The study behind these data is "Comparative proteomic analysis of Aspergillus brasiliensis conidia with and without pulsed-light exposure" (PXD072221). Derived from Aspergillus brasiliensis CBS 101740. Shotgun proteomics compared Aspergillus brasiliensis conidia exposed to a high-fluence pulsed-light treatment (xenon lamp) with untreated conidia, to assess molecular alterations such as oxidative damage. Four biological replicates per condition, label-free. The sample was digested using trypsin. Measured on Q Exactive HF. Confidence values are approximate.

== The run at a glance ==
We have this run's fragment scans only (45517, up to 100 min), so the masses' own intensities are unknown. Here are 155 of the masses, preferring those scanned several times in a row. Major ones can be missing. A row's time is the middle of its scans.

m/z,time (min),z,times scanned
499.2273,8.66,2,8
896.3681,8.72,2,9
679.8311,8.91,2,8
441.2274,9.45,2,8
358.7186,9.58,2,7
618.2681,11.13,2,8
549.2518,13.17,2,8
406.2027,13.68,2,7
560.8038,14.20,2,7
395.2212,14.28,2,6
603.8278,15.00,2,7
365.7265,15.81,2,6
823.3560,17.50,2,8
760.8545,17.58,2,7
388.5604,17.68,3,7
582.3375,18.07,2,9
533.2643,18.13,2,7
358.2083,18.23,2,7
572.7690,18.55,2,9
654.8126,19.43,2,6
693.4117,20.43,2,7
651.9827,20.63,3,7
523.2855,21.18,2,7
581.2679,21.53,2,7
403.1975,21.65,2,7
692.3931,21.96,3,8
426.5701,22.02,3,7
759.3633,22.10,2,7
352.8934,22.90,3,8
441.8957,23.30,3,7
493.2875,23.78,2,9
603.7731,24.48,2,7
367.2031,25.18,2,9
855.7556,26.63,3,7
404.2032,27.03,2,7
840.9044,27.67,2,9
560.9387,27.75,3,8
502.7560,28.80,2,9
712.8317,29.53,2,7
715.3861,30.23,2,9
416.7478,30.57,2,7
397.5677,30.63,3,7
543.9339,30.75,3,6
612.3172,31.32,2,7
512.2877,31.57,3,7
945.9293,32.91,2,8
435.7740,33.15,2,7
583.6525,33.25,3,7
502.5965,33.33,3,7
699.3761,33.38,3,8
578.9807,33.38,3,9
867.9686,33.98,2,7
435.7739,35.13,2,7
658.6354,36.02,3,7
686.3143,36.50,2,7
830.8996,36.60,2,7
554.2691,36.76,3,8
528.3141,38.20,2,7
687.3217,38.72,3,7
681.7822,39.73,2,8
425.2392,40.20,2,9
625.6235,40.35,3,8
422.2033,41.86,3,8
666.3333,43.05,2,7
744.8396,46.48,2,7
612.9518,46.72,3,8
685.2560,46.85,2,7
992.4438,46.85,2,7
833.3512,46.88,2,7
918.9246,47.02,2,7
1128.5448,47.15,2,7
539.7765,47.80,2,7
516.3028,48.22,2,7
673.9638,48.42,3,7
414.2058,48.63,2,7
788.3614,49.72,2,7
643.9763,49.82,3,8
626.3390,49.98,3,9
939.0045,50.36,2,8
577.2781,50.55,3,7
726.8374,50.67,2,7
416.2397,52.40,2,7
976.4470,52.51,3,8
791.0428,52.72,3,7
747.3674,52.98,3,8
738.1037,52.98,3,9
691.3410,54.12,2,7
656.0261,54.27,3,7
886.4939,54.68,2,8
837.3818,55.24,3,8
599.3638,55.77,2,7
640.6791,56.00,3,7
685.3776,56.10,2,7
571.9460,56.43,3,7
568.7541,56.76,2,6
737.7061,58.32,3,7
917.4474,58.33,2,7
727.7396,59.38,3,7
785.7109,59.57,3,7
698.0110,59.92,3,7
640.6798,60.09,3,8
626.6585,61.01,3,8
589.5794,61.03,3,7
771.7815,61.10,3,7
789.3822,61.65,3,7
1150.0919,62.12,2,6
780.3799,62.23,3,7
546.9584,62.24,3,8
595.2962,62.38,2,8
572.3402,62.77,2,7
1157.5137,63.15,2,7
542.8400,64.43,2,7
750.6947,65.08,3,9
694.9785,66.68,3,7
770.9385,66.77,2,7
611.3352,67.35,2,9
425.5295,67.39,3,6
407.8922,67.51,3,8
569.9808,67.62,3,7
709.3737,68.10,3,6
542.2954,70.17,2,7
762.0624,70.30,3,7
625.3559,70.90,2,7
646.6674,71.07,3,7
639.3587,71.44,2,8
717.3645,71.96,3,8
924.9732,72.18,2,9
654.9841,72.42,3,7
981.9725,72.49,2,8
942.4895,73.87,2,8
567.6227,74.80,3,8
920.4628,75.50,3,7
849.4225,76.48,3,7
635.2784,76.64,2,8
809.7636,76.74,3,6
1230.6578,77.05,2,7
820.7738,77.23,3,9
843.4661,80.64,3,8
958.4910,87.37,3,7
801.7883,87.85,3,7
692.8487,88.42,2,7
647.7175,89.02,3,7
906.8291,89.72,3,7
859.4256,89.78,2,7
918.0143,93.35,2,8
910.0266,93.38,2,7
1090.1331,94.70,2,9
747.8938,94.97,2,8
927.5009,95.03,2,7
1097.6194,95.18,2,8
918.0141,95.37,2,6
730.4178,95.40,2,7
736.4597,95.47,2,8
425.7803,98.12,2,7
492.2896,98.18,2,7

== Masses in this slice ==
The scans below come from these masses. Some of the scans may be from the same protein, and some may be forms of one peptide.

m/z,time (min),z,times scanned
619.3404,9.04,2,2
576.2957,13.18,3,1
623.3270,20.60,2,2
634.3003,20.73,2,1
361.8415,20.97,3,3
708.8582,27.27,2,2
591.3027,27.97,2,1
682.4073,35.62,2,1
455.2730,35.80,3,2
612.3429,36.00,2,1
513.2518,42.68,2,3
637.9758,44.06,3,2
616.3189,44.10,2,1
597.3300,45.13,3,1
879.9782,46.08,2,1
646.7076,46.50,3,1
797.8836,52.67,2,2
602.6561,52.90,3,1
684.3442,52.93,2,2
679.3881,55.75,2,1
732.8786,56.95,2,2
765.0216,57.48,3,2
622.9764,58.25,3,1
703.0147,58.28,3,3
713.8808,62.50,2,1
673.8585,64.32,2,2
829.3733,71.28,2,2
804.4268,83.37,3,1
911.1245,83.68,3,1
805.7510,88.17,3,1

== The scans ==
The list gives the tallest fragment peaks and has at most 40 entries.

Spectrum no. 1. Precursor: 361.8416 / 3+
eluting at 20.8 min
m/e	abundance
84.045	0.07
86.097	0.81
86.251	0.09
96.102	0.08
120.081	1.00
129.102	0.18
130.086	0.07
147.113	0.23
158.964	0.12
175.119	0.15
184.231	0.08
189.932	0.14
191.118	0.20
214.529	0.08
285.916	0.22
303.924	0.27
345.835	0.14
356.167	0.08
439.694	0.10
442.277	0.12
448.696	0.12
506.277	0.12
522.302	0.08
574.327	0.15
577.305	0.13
Interpretation: none found

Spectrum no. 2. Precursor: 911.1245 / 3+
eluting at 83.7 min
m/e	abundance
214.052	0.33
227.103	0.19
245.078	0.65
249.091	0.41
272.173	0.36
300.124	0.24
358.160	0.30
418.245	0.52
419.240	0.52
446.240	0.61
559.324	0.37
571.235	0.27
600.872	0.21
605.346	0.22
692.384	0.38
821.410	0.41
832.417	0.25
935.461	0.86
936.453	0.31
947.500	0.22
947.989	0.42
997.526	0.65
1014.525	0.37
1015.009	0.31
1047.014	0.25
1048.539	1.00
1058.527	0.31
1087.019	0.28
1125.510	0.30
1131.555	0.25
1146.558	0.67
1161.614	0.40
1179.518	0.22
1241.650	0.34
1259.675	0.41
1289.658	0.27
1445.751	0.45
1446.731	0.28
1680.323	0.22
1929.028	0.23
Interpretation: GFLGAIPEPSDAEASQILNESSVFPR, probable
Matched peaks:
ion	m/z
y2	272.17
y3	419.24
y5	605.35
y6	692.38
y7	821.41
y8	935.46
y9	1048.54
y10	1161.61
y20++	1087.02
b5	446.24
b6	559.32
a5	418.25
int PSDAEA	571.24

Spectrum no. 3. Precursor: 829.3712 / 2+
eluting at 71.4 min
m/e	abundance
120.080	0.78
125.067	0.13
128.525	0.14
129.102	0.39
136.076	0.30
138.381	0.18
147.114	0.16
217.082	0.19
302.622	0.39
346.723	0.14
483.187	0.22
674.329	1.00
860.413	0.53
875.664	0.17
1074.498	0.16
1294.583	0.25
Interpretation: DTFGYDVWPEETAK, probable
Matched peaks:
ion	m/z
y1	147.11
y6	674.33
y7	860.41
y9	1074.50
y11	1294.58
b2	217.08
y1-H2O	129.10
int FGYD	483.19
immonium F	120.08
immonium Y	136.08

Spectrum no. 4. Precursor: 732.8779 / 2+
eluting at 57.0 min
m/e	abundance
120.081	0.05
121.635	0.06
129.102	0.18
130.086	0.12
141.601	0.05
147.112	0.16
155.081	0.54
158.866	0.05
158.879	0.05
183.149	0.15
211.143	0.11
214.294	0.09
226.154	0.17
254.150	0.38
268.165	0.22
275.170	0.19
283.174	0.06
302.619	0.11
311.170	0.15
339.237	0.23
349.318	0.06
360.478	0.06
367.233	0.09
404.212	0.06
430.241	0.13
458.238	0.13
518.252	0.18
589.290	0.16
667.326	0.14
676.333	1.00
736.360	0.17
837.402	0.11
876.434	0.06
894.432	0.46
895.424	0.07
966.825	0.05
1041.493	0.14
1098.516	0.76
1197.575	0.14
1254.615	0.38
Interpretation: IPGVGFGTFANEGAK, secure
Matched peaks:
ion	m/z
y1	147.11
y3	275.17
y4	404.21
y5	518.25
y6	589.29
y7	736.36
y8	837.40
y9	894.43
y10	1041.49
y11	1098.52
y12	1197.58
y13	1254.62
y14++	676.33
b2	211.14
b3	268.17
b4	367.23
y1-H2O	129.10
y1-NH3	130.09
y14-H2O++	667.33
a2	183.15
a4	339.24
int PG	155.08
int PGV	254.15
int PGVG	311.17
int PGVGF	458.24
immonium F	120.08

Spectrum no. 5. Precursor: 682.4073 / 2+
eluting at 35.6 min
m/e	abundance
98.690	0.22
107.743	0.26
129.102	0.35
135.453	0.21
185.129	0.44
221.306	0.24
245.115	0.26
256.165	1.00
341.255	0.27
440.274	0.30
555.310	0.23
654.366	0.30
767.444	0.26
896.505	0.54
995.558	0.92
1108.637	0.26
Interpretation: LAAIVEIVDHKR, secure
Matched peaks:
ion	m/z
y3	440.27
y4	555.31
y5	654.37
y6	767.44
y7	896.51
y8	995.56
y9	1108.64
b2	185.13
b3	256.17

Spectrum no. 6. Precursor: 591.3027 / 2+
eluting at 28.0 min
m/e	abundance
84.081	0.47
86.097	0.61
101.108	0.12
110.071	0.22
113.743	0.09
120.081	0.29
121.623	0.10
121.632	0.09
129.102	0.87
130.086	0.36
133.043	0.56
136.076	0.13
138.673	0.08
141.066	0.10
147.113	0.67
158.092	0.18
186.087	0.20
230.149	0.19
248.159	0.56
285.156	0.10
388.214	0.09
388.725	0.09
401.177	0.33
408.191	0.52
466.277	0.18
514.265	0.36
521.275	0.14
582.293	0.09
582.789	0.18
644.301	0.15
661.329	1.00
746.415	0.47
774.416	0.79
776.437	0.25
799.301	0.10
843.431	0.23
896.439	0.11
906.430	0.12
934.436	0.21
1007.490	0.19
Interpretation: REDIFIC(cam)TK, secure
Matched peaks:
ion	m/z
y1	147.11
y2	248.16
y3	408.19
y4	521.28
y7	896.44
b3	401.18
b4	514.27
b5	661.33
b6	774.42
b7	934.44
y1-H2O	129.10
y1-NH3	130.09
y2-H2O	230.15
y8-H2O	1007.49
b5-NH3	644.30
a6	746.42
prec-H2O++	582.29
prec-NH3++	582.79
immonium K-NH3	84.08
immonium L/I	86.10
immonium K	101.11
immonium F	120.08
immonium C(cam)	133.04

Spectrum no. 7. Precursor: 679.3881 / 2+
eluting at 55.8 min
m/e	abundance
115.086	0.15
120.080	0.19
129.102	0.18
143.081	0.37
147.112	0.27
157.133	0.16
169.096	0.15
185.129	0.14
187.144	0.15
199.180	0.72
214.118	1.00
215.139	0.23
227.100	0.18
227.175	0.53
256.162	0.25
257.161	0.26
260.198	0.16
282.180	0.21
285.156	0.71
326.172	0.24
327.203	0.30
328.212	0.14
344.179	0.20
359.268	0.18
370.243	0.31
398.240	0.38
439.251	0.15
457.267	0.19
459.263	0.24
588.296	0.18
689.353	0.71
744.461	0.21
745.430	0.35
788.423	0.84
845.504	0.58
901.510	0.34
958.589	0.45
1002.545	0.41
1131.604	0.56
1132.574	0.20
Interpretation: ILETLVTEANVR, secure
Matched peaks:
ion	m/z
y4	459.26
y6	689.35
y7	788.42
y8	901.51
y9	1002.55
y10	1131.60
b2	227.18
b4	457.27
y2-NH3	257.16
b4-H2O	439.25
a2	199.18
int LET-H2O	326.17
int LET	344.18
Likely also present: AAAALITGNTIVIK (2+, m/z 678.42): b2 143.08, y1 147.11, b3 214.12, y2 260.20, b4 285.16, b5 398.24, y7 744.46, y8 845.50, y9 958.59

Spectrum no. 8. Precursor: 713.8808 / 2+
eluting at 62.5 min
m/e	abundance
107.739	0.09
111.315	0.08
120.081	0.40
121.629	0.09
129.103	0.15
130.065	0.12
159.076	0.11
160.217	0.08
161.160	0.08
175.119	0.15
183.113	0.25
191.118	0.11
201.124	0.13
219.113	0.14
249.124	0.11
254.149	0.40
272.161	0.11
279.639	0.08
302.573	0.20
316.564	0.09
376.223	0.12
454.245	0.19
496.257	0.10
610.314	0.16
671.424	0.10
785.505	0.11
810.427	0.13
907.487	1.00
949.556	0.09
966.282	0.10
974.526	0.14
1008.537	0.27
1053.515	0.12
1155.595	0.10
Interpretation: LSAFTPSLSFTQK, secure
Matched peaks:
ion	m/z
y3	376.22
y5	610.31
y7	810.43
y8	907.49
y8++	454.25
y9	1008.54
y10	1155.60
b2	201.12
b3	272.16
y1-H2O	129.10
y9-NH3++	496.26
b2-H2O	183.11
b3-H2O	254.15
int SA	159.08
int AF-CO	191.12
int AF	219.11
int FT	249.12
immonium F	120.08

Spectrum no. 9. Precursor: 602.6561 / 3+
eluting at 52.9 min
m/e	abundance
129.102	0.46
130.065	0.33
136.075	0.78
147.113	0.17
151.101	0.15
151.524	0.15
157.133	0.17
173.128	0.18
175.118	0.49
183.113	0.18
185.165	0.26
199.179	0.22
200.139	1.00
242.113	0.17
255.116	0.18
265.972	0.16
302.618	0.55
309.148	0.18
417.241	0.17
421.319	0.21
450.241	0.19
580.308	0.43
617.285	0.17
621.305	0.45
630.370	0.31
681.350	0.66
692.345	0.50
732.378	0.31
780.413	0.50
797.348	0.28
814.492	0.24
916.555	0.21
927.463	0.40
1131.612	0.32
Interpretation: LLQNHSSFVVTYLER, probable
Matched peaks:
ion	m/z
y1	175.12
y3	417.24
y4	580.31
y5	681.35
b7	780.41
b8	927.46
a2	199.18
immonium Y	136.08

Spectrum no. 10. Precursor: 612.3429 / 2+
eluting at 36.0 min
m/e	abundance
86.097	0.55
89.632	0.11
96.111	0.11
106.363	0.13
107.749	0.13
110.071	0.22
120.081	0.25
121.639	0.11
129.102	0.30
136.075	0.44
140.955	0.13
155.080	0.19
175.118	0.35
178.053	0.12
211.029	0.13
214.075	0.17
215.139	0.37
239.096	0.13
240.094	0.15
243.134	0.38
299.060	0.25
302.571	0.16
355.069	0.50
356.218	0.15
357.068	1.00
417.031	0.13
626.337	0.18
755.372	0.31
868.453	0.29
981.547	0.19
Interpretation: ELLLESVQHR, secure
Matched peaks:
ion	m/z
y1	175.12
y5	626.34
y6	755.37
y8	981.55
b2	243.13
b3	356.22
a2	215.14
immonium L/I	86.10
immonium H	110.07

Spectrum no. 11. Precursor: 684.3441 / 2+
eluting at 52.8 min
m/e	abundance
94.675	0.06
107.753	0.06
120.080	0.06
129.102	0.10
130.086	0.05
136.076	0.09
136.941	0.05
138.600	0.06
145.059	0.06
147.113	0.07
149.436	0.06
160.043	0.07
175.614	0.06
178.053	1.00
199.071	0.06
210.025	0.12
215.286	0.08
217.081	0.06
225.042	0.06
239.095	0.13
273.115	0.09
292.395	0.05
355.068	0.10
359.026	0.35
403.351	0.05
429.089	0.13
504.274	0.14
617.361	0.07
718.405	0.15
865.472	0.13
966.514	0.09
Interpretation: (ac)-SSGQTFTLSNGVK, secure
Matched peaks:
ion	m/z
y1	147.11
y5	504.27
y6	617.36
y7	718.41
y8	865.47
y9	966.51
b2	217.08
y1-H2O	129.10
y1-NH3	130.09
b2-H2O	199.07
int SGQ	273.12
immonium F	120.08

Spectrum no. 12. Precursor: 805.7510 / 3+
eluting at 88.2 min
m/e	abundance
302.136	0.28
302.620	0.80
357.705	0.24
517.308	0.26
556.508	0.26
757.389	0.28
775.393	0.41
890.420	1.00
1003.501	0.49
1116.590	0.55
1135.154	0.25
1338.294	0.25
Interpretation: TAEWLGVDLQSVLLDEEAIASR, probable
Matched peaks:
ion	m/z
y5	517.31
y7	775.39
y8	890.42
y9	1003.50
y10	1116.59
b3	302.14
b7	757.39

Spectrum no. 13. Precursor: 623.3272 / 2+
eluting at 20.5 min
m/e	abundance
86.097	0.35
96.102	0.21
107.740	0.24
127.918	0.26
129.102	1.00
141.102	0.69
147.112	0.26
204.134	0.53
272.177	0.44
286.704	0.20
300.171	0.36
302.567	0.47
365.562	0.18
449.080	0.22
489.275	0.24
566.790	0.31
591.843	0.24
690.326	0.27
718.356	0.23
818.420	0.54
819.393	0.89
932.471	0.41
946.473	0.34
Interpretation: LWQKEEIDGK, secure
Matched peaks:
ion	m/z
y1	147.11
y2	204.13
y6	690.33
y7	818.42
y8	946.47
y9++	566.79
b2	300.17
y1-H2O	129.10
a2	272.18
immonium L/I	86.10

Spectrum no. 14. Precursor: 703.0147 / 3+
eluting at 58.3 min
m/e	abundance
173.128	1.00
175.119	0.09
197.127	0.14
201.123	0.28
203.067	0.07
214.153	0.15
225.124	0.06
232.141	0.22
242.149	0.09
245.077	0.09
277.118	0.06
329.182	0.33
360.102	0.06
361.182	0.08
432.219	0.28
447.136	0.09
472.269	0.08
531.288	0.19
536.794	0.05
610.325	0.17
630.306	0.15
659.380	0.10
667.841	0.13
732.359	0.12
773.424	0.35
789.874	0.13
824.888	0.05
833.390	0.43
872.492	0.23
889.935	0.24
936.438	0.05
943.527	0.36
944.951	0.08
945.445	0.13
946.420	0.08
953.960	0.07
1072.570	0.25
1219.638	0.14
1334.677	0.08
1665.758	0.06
Interpretation: SIQLSDEDFEAVNKVAEGR, secure
Matched peaks:
ion	m/z
y1	175.12
y2	232.14
y3	361.18
y4	432.22
y5	531.29
y6	659.38
y7	773.42
y8	872.49
y9	943.53
y9++	472.27
y10	1072.57
y10++	536.79
y11	1219.64
y11++	610.33
y12	1334.68
y12++	667.84
y13++	732.36
y14++	789.87
y15	1665.76
y15++	833.39
y16++	889.94
y17++	953.96
b2	201.12
b3	329.18
y17-H2O++	944.95
y17-NH3++	945.45
a2	173.13
int SD	203.07
int IQ-CO	214.15
int IQ	242.15
int DE	245.08
int FE	277.12
int DED	360.10
int SDED	447.14

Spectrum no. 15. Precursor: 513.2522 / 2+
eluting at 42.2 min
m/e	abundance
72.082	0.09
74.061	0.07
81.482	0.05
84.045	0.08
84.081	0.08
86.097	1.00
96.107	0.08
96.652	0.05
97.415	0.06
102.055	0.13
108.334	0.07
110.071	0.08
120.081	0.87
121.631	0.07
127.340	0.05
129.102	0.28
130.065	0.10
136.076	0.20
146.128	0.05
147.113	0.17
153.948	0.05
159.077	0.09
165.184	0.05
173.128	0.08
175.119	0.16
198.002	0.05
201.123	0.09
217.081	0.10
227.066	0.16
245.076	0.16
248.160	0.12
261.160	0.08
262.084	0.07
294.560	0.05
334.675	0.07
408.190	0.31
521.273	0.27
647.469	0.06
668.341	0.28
Against scan 6, this peptide measures about 156.10 Da lighter. Recurring here: that scan's y1, y2, y3 and y4. Moved by the same mass: that scan's b3 to 245.08 (b2 here).
Interpretation: EDIFIC(cam)TK, secure
Matched peaks:
ion	m/z
y1	147.11
y2	248.16
y3	408.19
y4	521.27
y5	668.34
y5++	334.68
b2	245.08
y1-H2O	129.10
b2-H2O	227.07
a1	102.06
a2	217.08
int IF	261.16
int C(cam)T	262.08
immonium T	74.06
immonium E-H2O	84.05
immonium K-NH3	84.08
immonium L/I	86.10
immonium F	120.08

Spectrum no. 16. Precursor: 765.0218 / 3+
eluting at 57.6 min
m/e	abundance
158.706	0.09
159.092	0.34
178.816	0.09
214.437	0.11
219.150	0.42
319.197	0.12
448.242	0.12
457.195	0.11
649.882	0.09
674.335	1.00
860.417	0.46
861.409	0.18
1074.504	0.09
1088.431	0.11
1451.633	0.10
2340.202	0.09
Against scan 3, the neutral mass is about 635.32 Da heavier. The peaks in common include scan 3's y6, y7 and y9.
Interpretation: FVNM(ox)KDTFGYDVWPEETAK, probable
Matched peaks:
ion	m/z
y3	319.20
y4	448.24
y6	674.34
y7	860.42
y9	1074.50
a2	219.15
int PEET	457.20
immonium W	159.09

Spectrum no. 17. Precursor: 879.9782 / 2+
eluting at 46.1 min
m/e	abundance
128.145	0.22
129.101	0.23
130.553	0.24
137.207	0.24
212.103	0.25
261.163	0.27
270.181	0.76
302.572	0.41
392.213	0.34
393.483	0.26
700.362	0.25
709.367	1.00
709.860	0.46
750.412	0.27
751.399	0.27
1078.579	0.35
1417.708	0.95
Interpretation: VGIAPNGAQTVASSISASK at M+1, probable
Matched peaks:
ion	m/z
y4	392.21
y8	750.41
y11	1078.58
y15	1417.71
y15++	709.37
b3	270.18
y15-H2O++	700.36
a2	129.10
int PN	212.10

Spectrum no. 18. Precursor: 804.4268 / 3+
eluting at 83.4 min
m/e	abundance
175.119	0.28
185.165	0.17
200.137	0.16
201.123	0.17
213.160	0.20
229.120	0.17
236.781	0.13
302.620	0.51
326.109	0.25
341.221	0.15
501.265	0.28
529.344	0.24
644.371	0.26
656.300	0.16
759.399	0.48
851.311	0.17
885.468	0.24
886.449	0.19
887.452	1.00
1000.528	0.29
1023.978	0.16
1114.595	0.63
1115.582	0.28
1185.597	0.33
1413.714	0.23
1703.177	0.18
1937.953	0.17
Interpretation: LVQETSNLIDIANIQDDLLQR, probable
Matched peaks:
ion	m/z
y1	175.12
y4	529.34
y5	644.37
y6	759.40
y7	887.45
y8	1000.53
y9	1114.60
y12	1413.71
b2	213.16
b3	341.22
b8	885.47
a2	185.17
int ID-CO	201.12
int ID	229.12

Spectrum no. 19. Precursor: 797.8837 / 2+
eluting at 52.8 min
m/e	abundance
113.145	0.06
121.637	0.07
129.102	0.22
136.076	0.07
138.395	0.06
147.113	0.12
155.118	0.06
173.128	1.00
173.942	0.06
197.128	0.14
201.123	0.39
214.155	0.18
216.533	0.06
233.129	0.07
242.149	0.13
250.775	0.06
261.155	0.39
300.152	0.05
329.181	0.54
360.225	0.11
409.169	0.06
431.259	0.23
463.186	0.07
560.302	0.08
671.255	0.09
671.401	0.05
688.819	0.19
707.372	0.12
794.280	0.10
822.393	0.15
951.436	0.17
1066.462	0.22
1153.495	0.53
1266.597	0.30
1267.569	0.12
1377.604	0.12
Relative to scan 14, this peptide measures about 512.27 Da lighter. Shared peaks include scan 14's b2 and b3. Shifted by that mass: that scan's y6 to 147.11 (y1 here), y7 to 261.16 (y2 here), y8 to 360.23 (y3 here), y9 to 431.26 (y4 here), y10 to 560.30 (y5 here).
Interpretation: SIQLSDEDFEAVNK, secure
Matched peaks:
ion	m/z
y1	147.11
y2	261.16
y3	360.23
y4	431.26
y5	560.30
y6	707.37
y7	822.39
y8	951.44
y9	1066.46
y10	1153.50
y11	1266.60
b2	201.12
b3	329.18
y1-H2O	129.10
y12-NH3	1377.60
y12-H2O++	688.82
a2	173.13
int IQ-CO	214.16
int IQ	242.15
int EAV	300.15

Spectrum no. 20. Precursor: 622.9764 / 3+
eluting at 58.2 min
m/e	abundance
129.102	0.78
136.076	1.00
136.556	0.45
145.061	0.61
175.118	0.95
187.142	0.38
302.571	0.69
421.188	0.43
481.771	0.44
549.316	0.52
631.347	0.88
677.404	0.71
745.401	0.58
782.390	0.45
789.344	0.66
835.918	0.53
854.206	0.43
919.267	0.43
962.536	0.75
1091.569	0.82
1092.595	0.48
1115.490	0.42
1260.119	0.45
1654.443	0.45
Interpretation: SGGTGDEGLEGEVKNFIR at M+2, probable
Matched peaks:
ion	m/z
y1	175.12
y4	549.32
y5	677.40
y8	962.54
y8++	481.77
y9	1091.57
y11++	631.35
b2	145.06
b16++	789.34

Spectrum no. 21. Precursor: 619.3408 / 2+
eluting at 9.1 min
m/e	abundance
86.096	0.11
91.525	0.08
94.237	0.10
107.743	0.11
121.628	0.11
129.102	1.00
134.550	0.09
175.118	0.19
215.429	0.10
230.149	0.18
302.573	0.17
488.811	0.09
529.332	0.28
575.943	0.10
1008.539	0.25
Interpretation: KTDGFILC(cam)RK, uncertain
Matched peaks:
ion	m/z
y8	1008.54
b2	230.15
y1-H2O	129.10
immonium L/I	86.10

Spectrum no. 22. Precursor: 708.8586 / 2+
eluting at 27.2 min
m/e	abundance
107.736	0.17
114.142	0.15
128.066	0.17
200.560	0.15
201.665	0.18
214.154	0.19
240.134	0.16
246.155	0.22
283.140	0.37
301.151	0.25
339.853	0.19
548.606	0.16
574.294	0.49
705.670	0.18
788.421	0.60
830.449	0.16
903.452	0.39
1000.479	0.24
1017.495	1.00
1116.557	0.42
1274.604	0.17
Interpretation: AAGTVNDTLAQEAR, probable
Matched peaks:
ion	m/z
y2	246.16
y5	574.29
y7	788.42
y8	903.45
y9	1017.50
y10	1116.56
b4	301.15
y9-NH3	1000.48
b4-H2O	283.14

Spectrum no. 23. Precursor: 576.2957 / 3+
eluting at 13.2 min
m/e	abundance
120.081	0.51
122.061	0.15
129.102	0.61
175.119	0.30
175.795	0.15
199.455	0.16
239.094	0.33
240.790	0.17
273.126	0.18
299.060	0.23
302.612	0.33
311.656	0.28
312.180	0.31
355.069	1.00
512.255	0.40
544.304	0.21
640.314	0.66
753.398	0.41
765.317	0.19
Interpretation: VSTKQEETALQAEHR, probable
Matched peaks:
ion	m/z
y1	175.12
y2	312.18
y4	512.26
y5	640.31
y6	753.40
b5	544.30
y5-H2O++	311.66

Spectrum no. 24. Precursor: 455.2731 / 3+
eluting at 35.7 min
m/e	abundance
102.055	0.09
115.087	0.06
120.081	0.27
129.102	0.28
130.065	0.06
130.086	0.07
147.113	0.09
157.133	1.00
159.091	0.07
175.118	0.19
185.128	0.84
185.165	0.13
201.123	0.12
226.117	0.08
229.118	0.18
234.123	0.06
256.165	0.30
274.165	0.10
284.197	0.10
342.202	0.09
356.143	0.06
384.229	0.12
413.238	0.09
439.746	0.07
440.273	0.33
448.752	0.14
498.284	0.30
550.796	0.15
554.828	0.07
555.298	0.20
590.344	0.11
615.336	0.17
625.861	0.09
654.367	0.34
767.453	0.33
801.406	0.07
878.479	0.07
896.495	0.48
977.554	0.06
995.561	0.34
Same neutral mass as scan 5, at another charge and at about the same time. The peaks in common include that scan's b2, b3, y3, y4, y5, y6, y7 and y8.
Interpretation: LAAIVEIVDHKR, secure
Matched peaks:
ion	m/z
y1	175.12
y3	440.27
y4	555.30
y5	654.37
y6	767.45
y6++	384.23
y7	896.50
y7++	448.75
y8	995.56
y8++	498.28
y9++	554.83
y10++	590.34
y11++	625.86
b2	185.13
b3	256.17
y7-H2O	878.48
y7-H2O++	439.75
y8-H2O	977.55
a2	157.13
int VE-CO	201.12
int VE	229.12
int AIV	284.20
int IVE	342.20
int AIVE	413.24
immonium E	102.06

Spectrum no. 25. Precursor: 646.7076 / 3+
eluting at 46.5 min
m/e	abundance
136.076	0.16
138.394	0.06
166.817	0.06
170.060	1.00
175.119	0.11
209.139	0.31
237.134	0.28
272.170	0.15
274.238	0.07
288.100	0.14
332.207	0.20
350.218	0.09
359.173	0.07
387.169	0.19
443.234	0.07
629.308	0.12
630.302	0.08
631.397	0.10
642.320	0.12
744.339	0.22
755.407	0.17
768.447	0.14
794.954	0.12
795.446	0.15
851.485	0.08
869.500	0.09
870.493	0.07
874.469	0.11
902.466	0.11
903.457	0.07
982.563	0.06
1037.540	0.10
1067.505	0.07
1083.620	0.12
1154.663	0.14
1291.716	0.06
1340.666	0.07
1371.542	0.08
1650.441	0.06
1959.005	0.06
Interpretation: HVLPLSHATLTHFVIPR, secure
Matched peaks:
ion	m/z
y1	175.12
y2	272.17
y5	631.40
y6	768.45
y7	869.50
y9	1083.62
y10	1154.66
y11	1291.72
y14++	794.95
y15++	851.49
b2	237.13
b3	350.22
b3-H2O	332.21
a2	209.14

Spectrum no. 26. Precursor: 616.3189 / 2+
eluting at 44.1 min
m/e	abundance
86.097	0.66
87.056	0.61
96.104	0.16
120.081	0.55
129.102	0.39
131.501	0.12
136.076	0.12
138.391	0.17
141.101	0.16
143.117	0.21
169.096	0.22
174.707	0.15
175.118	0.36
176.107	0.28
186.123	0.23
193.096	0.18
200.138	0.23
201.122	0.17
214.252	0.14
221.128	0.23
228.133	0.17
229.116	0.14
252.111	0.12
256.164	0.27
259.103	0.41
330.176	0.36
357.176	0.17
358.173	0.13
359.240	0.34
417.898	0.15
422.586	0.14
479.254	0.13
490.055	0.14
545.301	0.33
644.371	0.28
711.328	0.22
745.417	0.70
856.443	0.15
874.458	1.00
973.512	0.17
Interpretation: GSNVETVADALR, secure
Matched peaks:
ion	m/z
y1	175.12
y3	359.24
y5	545.30
y6	644.37
y7	745.42
y8	874.46
b3	259.10
b4	358.17
y8-H2O	856.44
a4	330.18
int TV	201.12
int VE	229.12
int VADA	357.18
immonium L/I	86.10
immonium N	87.06

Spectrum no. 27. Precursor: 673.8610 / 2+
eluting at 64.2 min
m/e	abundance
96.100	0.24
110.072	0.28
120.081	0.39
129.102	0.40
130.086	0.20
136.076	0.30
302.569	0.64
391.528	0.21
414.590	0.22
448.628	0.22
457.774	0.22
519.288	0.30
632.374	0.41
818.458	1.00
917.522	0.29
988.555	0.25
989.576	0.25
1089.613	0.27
Interpretation: AGETAVWLSLGSR, probable
Matched peaks:
ion	m/z
y5	519.29
y6	632.37
y7	818.46
y8	917.52
y9	988.56
y10	1089.61

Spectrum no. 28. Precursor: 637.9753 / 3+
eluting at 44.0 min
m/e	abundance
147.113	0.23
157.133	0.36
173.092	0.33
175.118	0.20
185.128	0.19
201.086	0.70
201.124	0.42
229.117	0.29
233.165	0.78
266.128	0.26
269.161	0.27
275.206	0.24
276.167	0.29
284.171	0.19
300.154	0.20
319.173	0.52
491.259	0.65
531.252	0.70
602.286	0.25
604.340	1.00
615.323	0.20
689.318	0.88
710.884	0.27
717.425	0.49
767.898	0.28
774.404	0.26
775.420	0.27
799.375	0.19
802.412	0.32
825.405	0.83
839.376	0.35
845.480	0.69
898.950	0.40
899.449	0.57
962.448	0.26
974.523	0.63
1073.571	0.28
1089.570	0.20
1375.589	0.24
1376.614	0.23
Interpretation: DSTNKSDTLFISAPDSGR at M+1, probable
Matched peaks:
ion	m/z
y1	175.12
y3	319.17
y5	531.25
y5++	266.13
y6	602.29
y7	689.32
y8	802.41
b9	962.45

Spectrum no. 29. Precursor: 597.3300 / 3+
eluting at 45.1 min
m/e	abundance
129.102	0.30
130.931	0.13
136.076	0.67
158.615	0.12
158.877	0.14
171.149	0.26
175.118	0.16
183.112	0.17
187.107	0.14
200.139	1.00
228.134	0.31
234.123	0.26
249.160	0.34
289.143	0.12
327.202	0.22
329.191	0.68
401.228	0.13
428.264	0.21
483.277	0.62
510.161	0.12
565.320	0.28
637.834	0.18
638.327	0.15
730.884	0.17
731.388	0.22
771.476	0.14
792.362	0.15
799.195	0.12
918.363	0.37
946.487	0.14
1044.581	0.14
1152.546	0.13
Interpretation: not identified

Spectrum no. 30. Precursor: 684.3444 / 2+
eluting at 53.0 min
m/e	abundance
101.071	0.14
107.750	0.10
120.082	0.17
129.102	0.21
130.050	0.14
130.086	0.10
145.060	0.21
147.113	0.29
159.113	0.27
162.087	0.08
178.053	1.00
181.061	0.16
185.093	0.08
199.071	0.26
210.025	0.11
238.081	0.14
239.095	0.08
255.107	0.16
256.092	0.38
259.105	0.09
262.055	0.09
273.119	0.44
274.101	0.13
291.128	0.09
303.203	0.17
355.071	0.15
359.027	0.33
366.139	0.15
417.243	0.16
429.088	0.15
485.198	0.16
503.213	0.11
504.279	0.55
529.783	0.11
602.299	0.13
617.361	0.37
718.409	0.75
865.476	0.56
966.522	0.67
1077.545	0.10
Same precursor as scan 11 and at about the same time. The peaks in common include scan 11's y1, y5, y6, y7, y8 and y9.
Interpretation: (ac)-SSGQTFTLSNGVK, secure
Matched peaks:
ion	m/z
y1	147.11
y3	303.20
y4	417.24
y5	504.28
y6	617.36
y7	718.41
y8	865.48
y9	966.52
b1	130.05
b3	274.10
b5	503.21
y1-H2O	129.10
y1-NH3	130.09
y10-NH3	1077.55
b2-H2O	199.07
b3-H2O	256.09
b5-H2O	485.20
int SG	145.06
int SGQ-H2O	255.11
int SNG	259.11
int SGQ	273.12
immonium Q	101.07
immonium F	120.08

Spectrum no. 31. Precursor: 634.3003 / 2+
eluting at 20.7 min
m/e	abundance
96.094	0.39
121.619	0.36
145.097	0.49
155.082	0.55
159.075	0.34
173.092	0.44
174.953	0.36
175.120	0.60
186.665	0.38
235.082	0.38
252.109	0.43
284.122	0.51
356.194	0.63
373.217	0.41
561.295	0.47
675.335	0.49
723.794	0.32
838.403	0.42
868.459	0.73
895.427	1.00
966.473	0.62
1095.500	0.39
Interpretation: ATEAGYNSELGR, secure
Matched peaks:
ion	m/z
y1	175.12
y5	561.30
y6	675.34
y7	838.40
y8	895.43
y9	966.47
y10	1095.50
b2	173.09
b2-H2O	155.08
b3-H2O	284.12
a2	145.10

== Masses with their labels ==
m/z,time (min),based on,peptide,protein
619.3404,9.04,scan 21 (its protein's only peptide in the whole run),KTDGFILC(cam)RK (uncertain),"non-specific serine/threonine protein kinase (A0A1L9UE96), if the peptide is right (rests on one peptide)"
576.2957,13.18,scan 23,VSTKQEETALQAEHR,Non-repetitive nucleoporin (A0A1L9UL06)
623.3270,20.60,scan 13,LWQKEEIDGK,KOW domain-containing protein (A0A1L9UBR2)
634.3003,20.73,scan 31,ATEAGYNSELGR,Non-repetitive nucleoporin (A0A1L9UL06)
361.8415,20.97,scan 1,unlabelled,-
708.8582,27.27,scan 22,AAGTVNDTLAQEAR,Non-repetitive nucleoporin (A0A1L9UL06)
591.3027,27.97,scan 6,REDIFIC(cam)TK,D-xylose reductase [NAD(P)H] (A0A1L9USV6)
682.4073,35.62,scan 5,LAAIVEIVDHKR,KOW domain-containing protein (A0A1L9UBR2)
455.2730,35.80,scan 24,LAAIVEIVDHKR,KOW domain-containing protein (A0A1L9UBR2)
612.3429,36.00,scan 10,ELLLESVQHR,Glutamine amidotransferase type-2 domain-containing protein (A0A1L9UEC3)
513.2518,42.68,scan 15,EDIFIC(cam)TK,D-xylose reductase [NAD(P)H] (A0A1L9USV6)
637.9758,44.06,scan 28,DSTNKSDTLFISAPDSGR at M+1,Non-repetitive nucleoporin (A0A1L9UL06)
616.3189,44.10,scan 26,GSNVETVADALR,Non-repetitive nucleoporin (A0A1L9UL06)
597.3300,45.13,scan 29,unlabelled,-
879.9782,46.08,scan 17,VGIAPNGAQTVASSISASK at M+1,Non-repetitive nucleoporin (A0A1L9UL06)
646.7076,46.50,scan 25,HVLPLSHATLTHFVIPR,KOW domain-containing protein (A0A1L9UBR2)
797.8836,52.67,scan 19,SIQLSDEDFEAVNK,D-xylose reductase [NAD(P)H] (A0A1L9USV6)
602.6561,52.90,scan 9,LLQNHSSFVVTYLER,Non-repetitive nucleoporin (A0A1L9UL06)
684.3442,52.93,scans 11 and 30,(ac)-SSGQTFTLSNGVK,D-xylose reductase [NAD(P)H] (A0A1L9USV6)
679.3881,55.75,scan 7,ILETLVTEANVR,Glutamine amidotransferase type-2 domain-containing protein (A0A1L9UEC3)
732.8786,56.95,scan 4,IPGVGFGTFANEGAK,D-xylose reductase [NAD(P)H] (A0A1L9USV6)
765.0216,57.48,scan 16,FVNM(ox)KDTFGYDVWPEETAK,D-xylose reductase [NAD(P)H] (A0A1L9USV6)
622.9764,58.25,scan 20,SGGTGDEGLEGEVKNFIR at M+2,Non-repetitive nucleoporin (A0A1L9UL06)
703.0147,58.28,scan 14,SIQLSDEDFEAVNKVAEGR,D-xylose reductase [NAD(P)H] (A0A1L9USV6)
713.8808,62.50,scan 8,LSAFTPSLSFTQK,Non-repetitive nucleoporin (A0A1L9UL06)
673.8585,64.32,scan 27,AGETAVWLSLGSR,Non-repetitive nucleoporin (A0A1L9UL06)
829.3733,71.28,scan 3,DTFGYDVWPEETAK,D-xylose reductase [NAD(P)H] (A0A1L9USV6)
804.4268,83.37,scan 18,LVQETSNLIDIANIQDDLLQR,Non-repetitive nucleoporin (A0A1L9UL06)
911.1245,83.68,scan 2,GFLGAIPEPSDAEASQILNESSVFPR,Glutamine amidotransferase type-2 domain-containing protein (A0A1L9UEC3)
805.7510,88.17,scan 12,TAEWLGVDLQSVLLDEEAIASR,Glutamine amidotransferase type-2 domain-containing protein (A0A1L9UEC3)

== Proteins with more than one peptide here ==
- Scans 2, 7, 10 and 12: 4 peptides of Glutamine amidotransferase type-2 domain-containing protein (ASPBRDRAFT_56754, A0A1L9UEC3). These scans cover residues 254-263, 330-351, 437-462 and 610-621 of its 690 residues.
- Scans 3, 4, 6, 11, 14, 15, 16, 19 and 30: 8 peptides of D-xylose reductase [NAD(P)H] (ASPBRDRAFT_40027, A0A1L9USV6). These scans cover residues 2-29, 75-83, 281-299 and 303-321 of its 325 residues.
- Scans 5, 13, 24 and 25: 3 peptides of KOW domain-containing protein (ASPBRDRAFT_77378, A0A1L9UBR2). These scans cover residues 69-80, 97-113 and 126-135 of its 187 residues.
- Scans 8, 9, 17, 18, 20, 22, 23, 26, 27, 28 and 31: 11 peptides of Non-repetitive nucleoporin (ASPBRDRAFT_29283, A0A1L9UL06). These scans cover residues 75-88, 289-301, 480-497, 510-522, 583-600, 697-715, 749-763, 838-849, 873-884, 1028-1042 and 1112-1132 of its 1362 residues.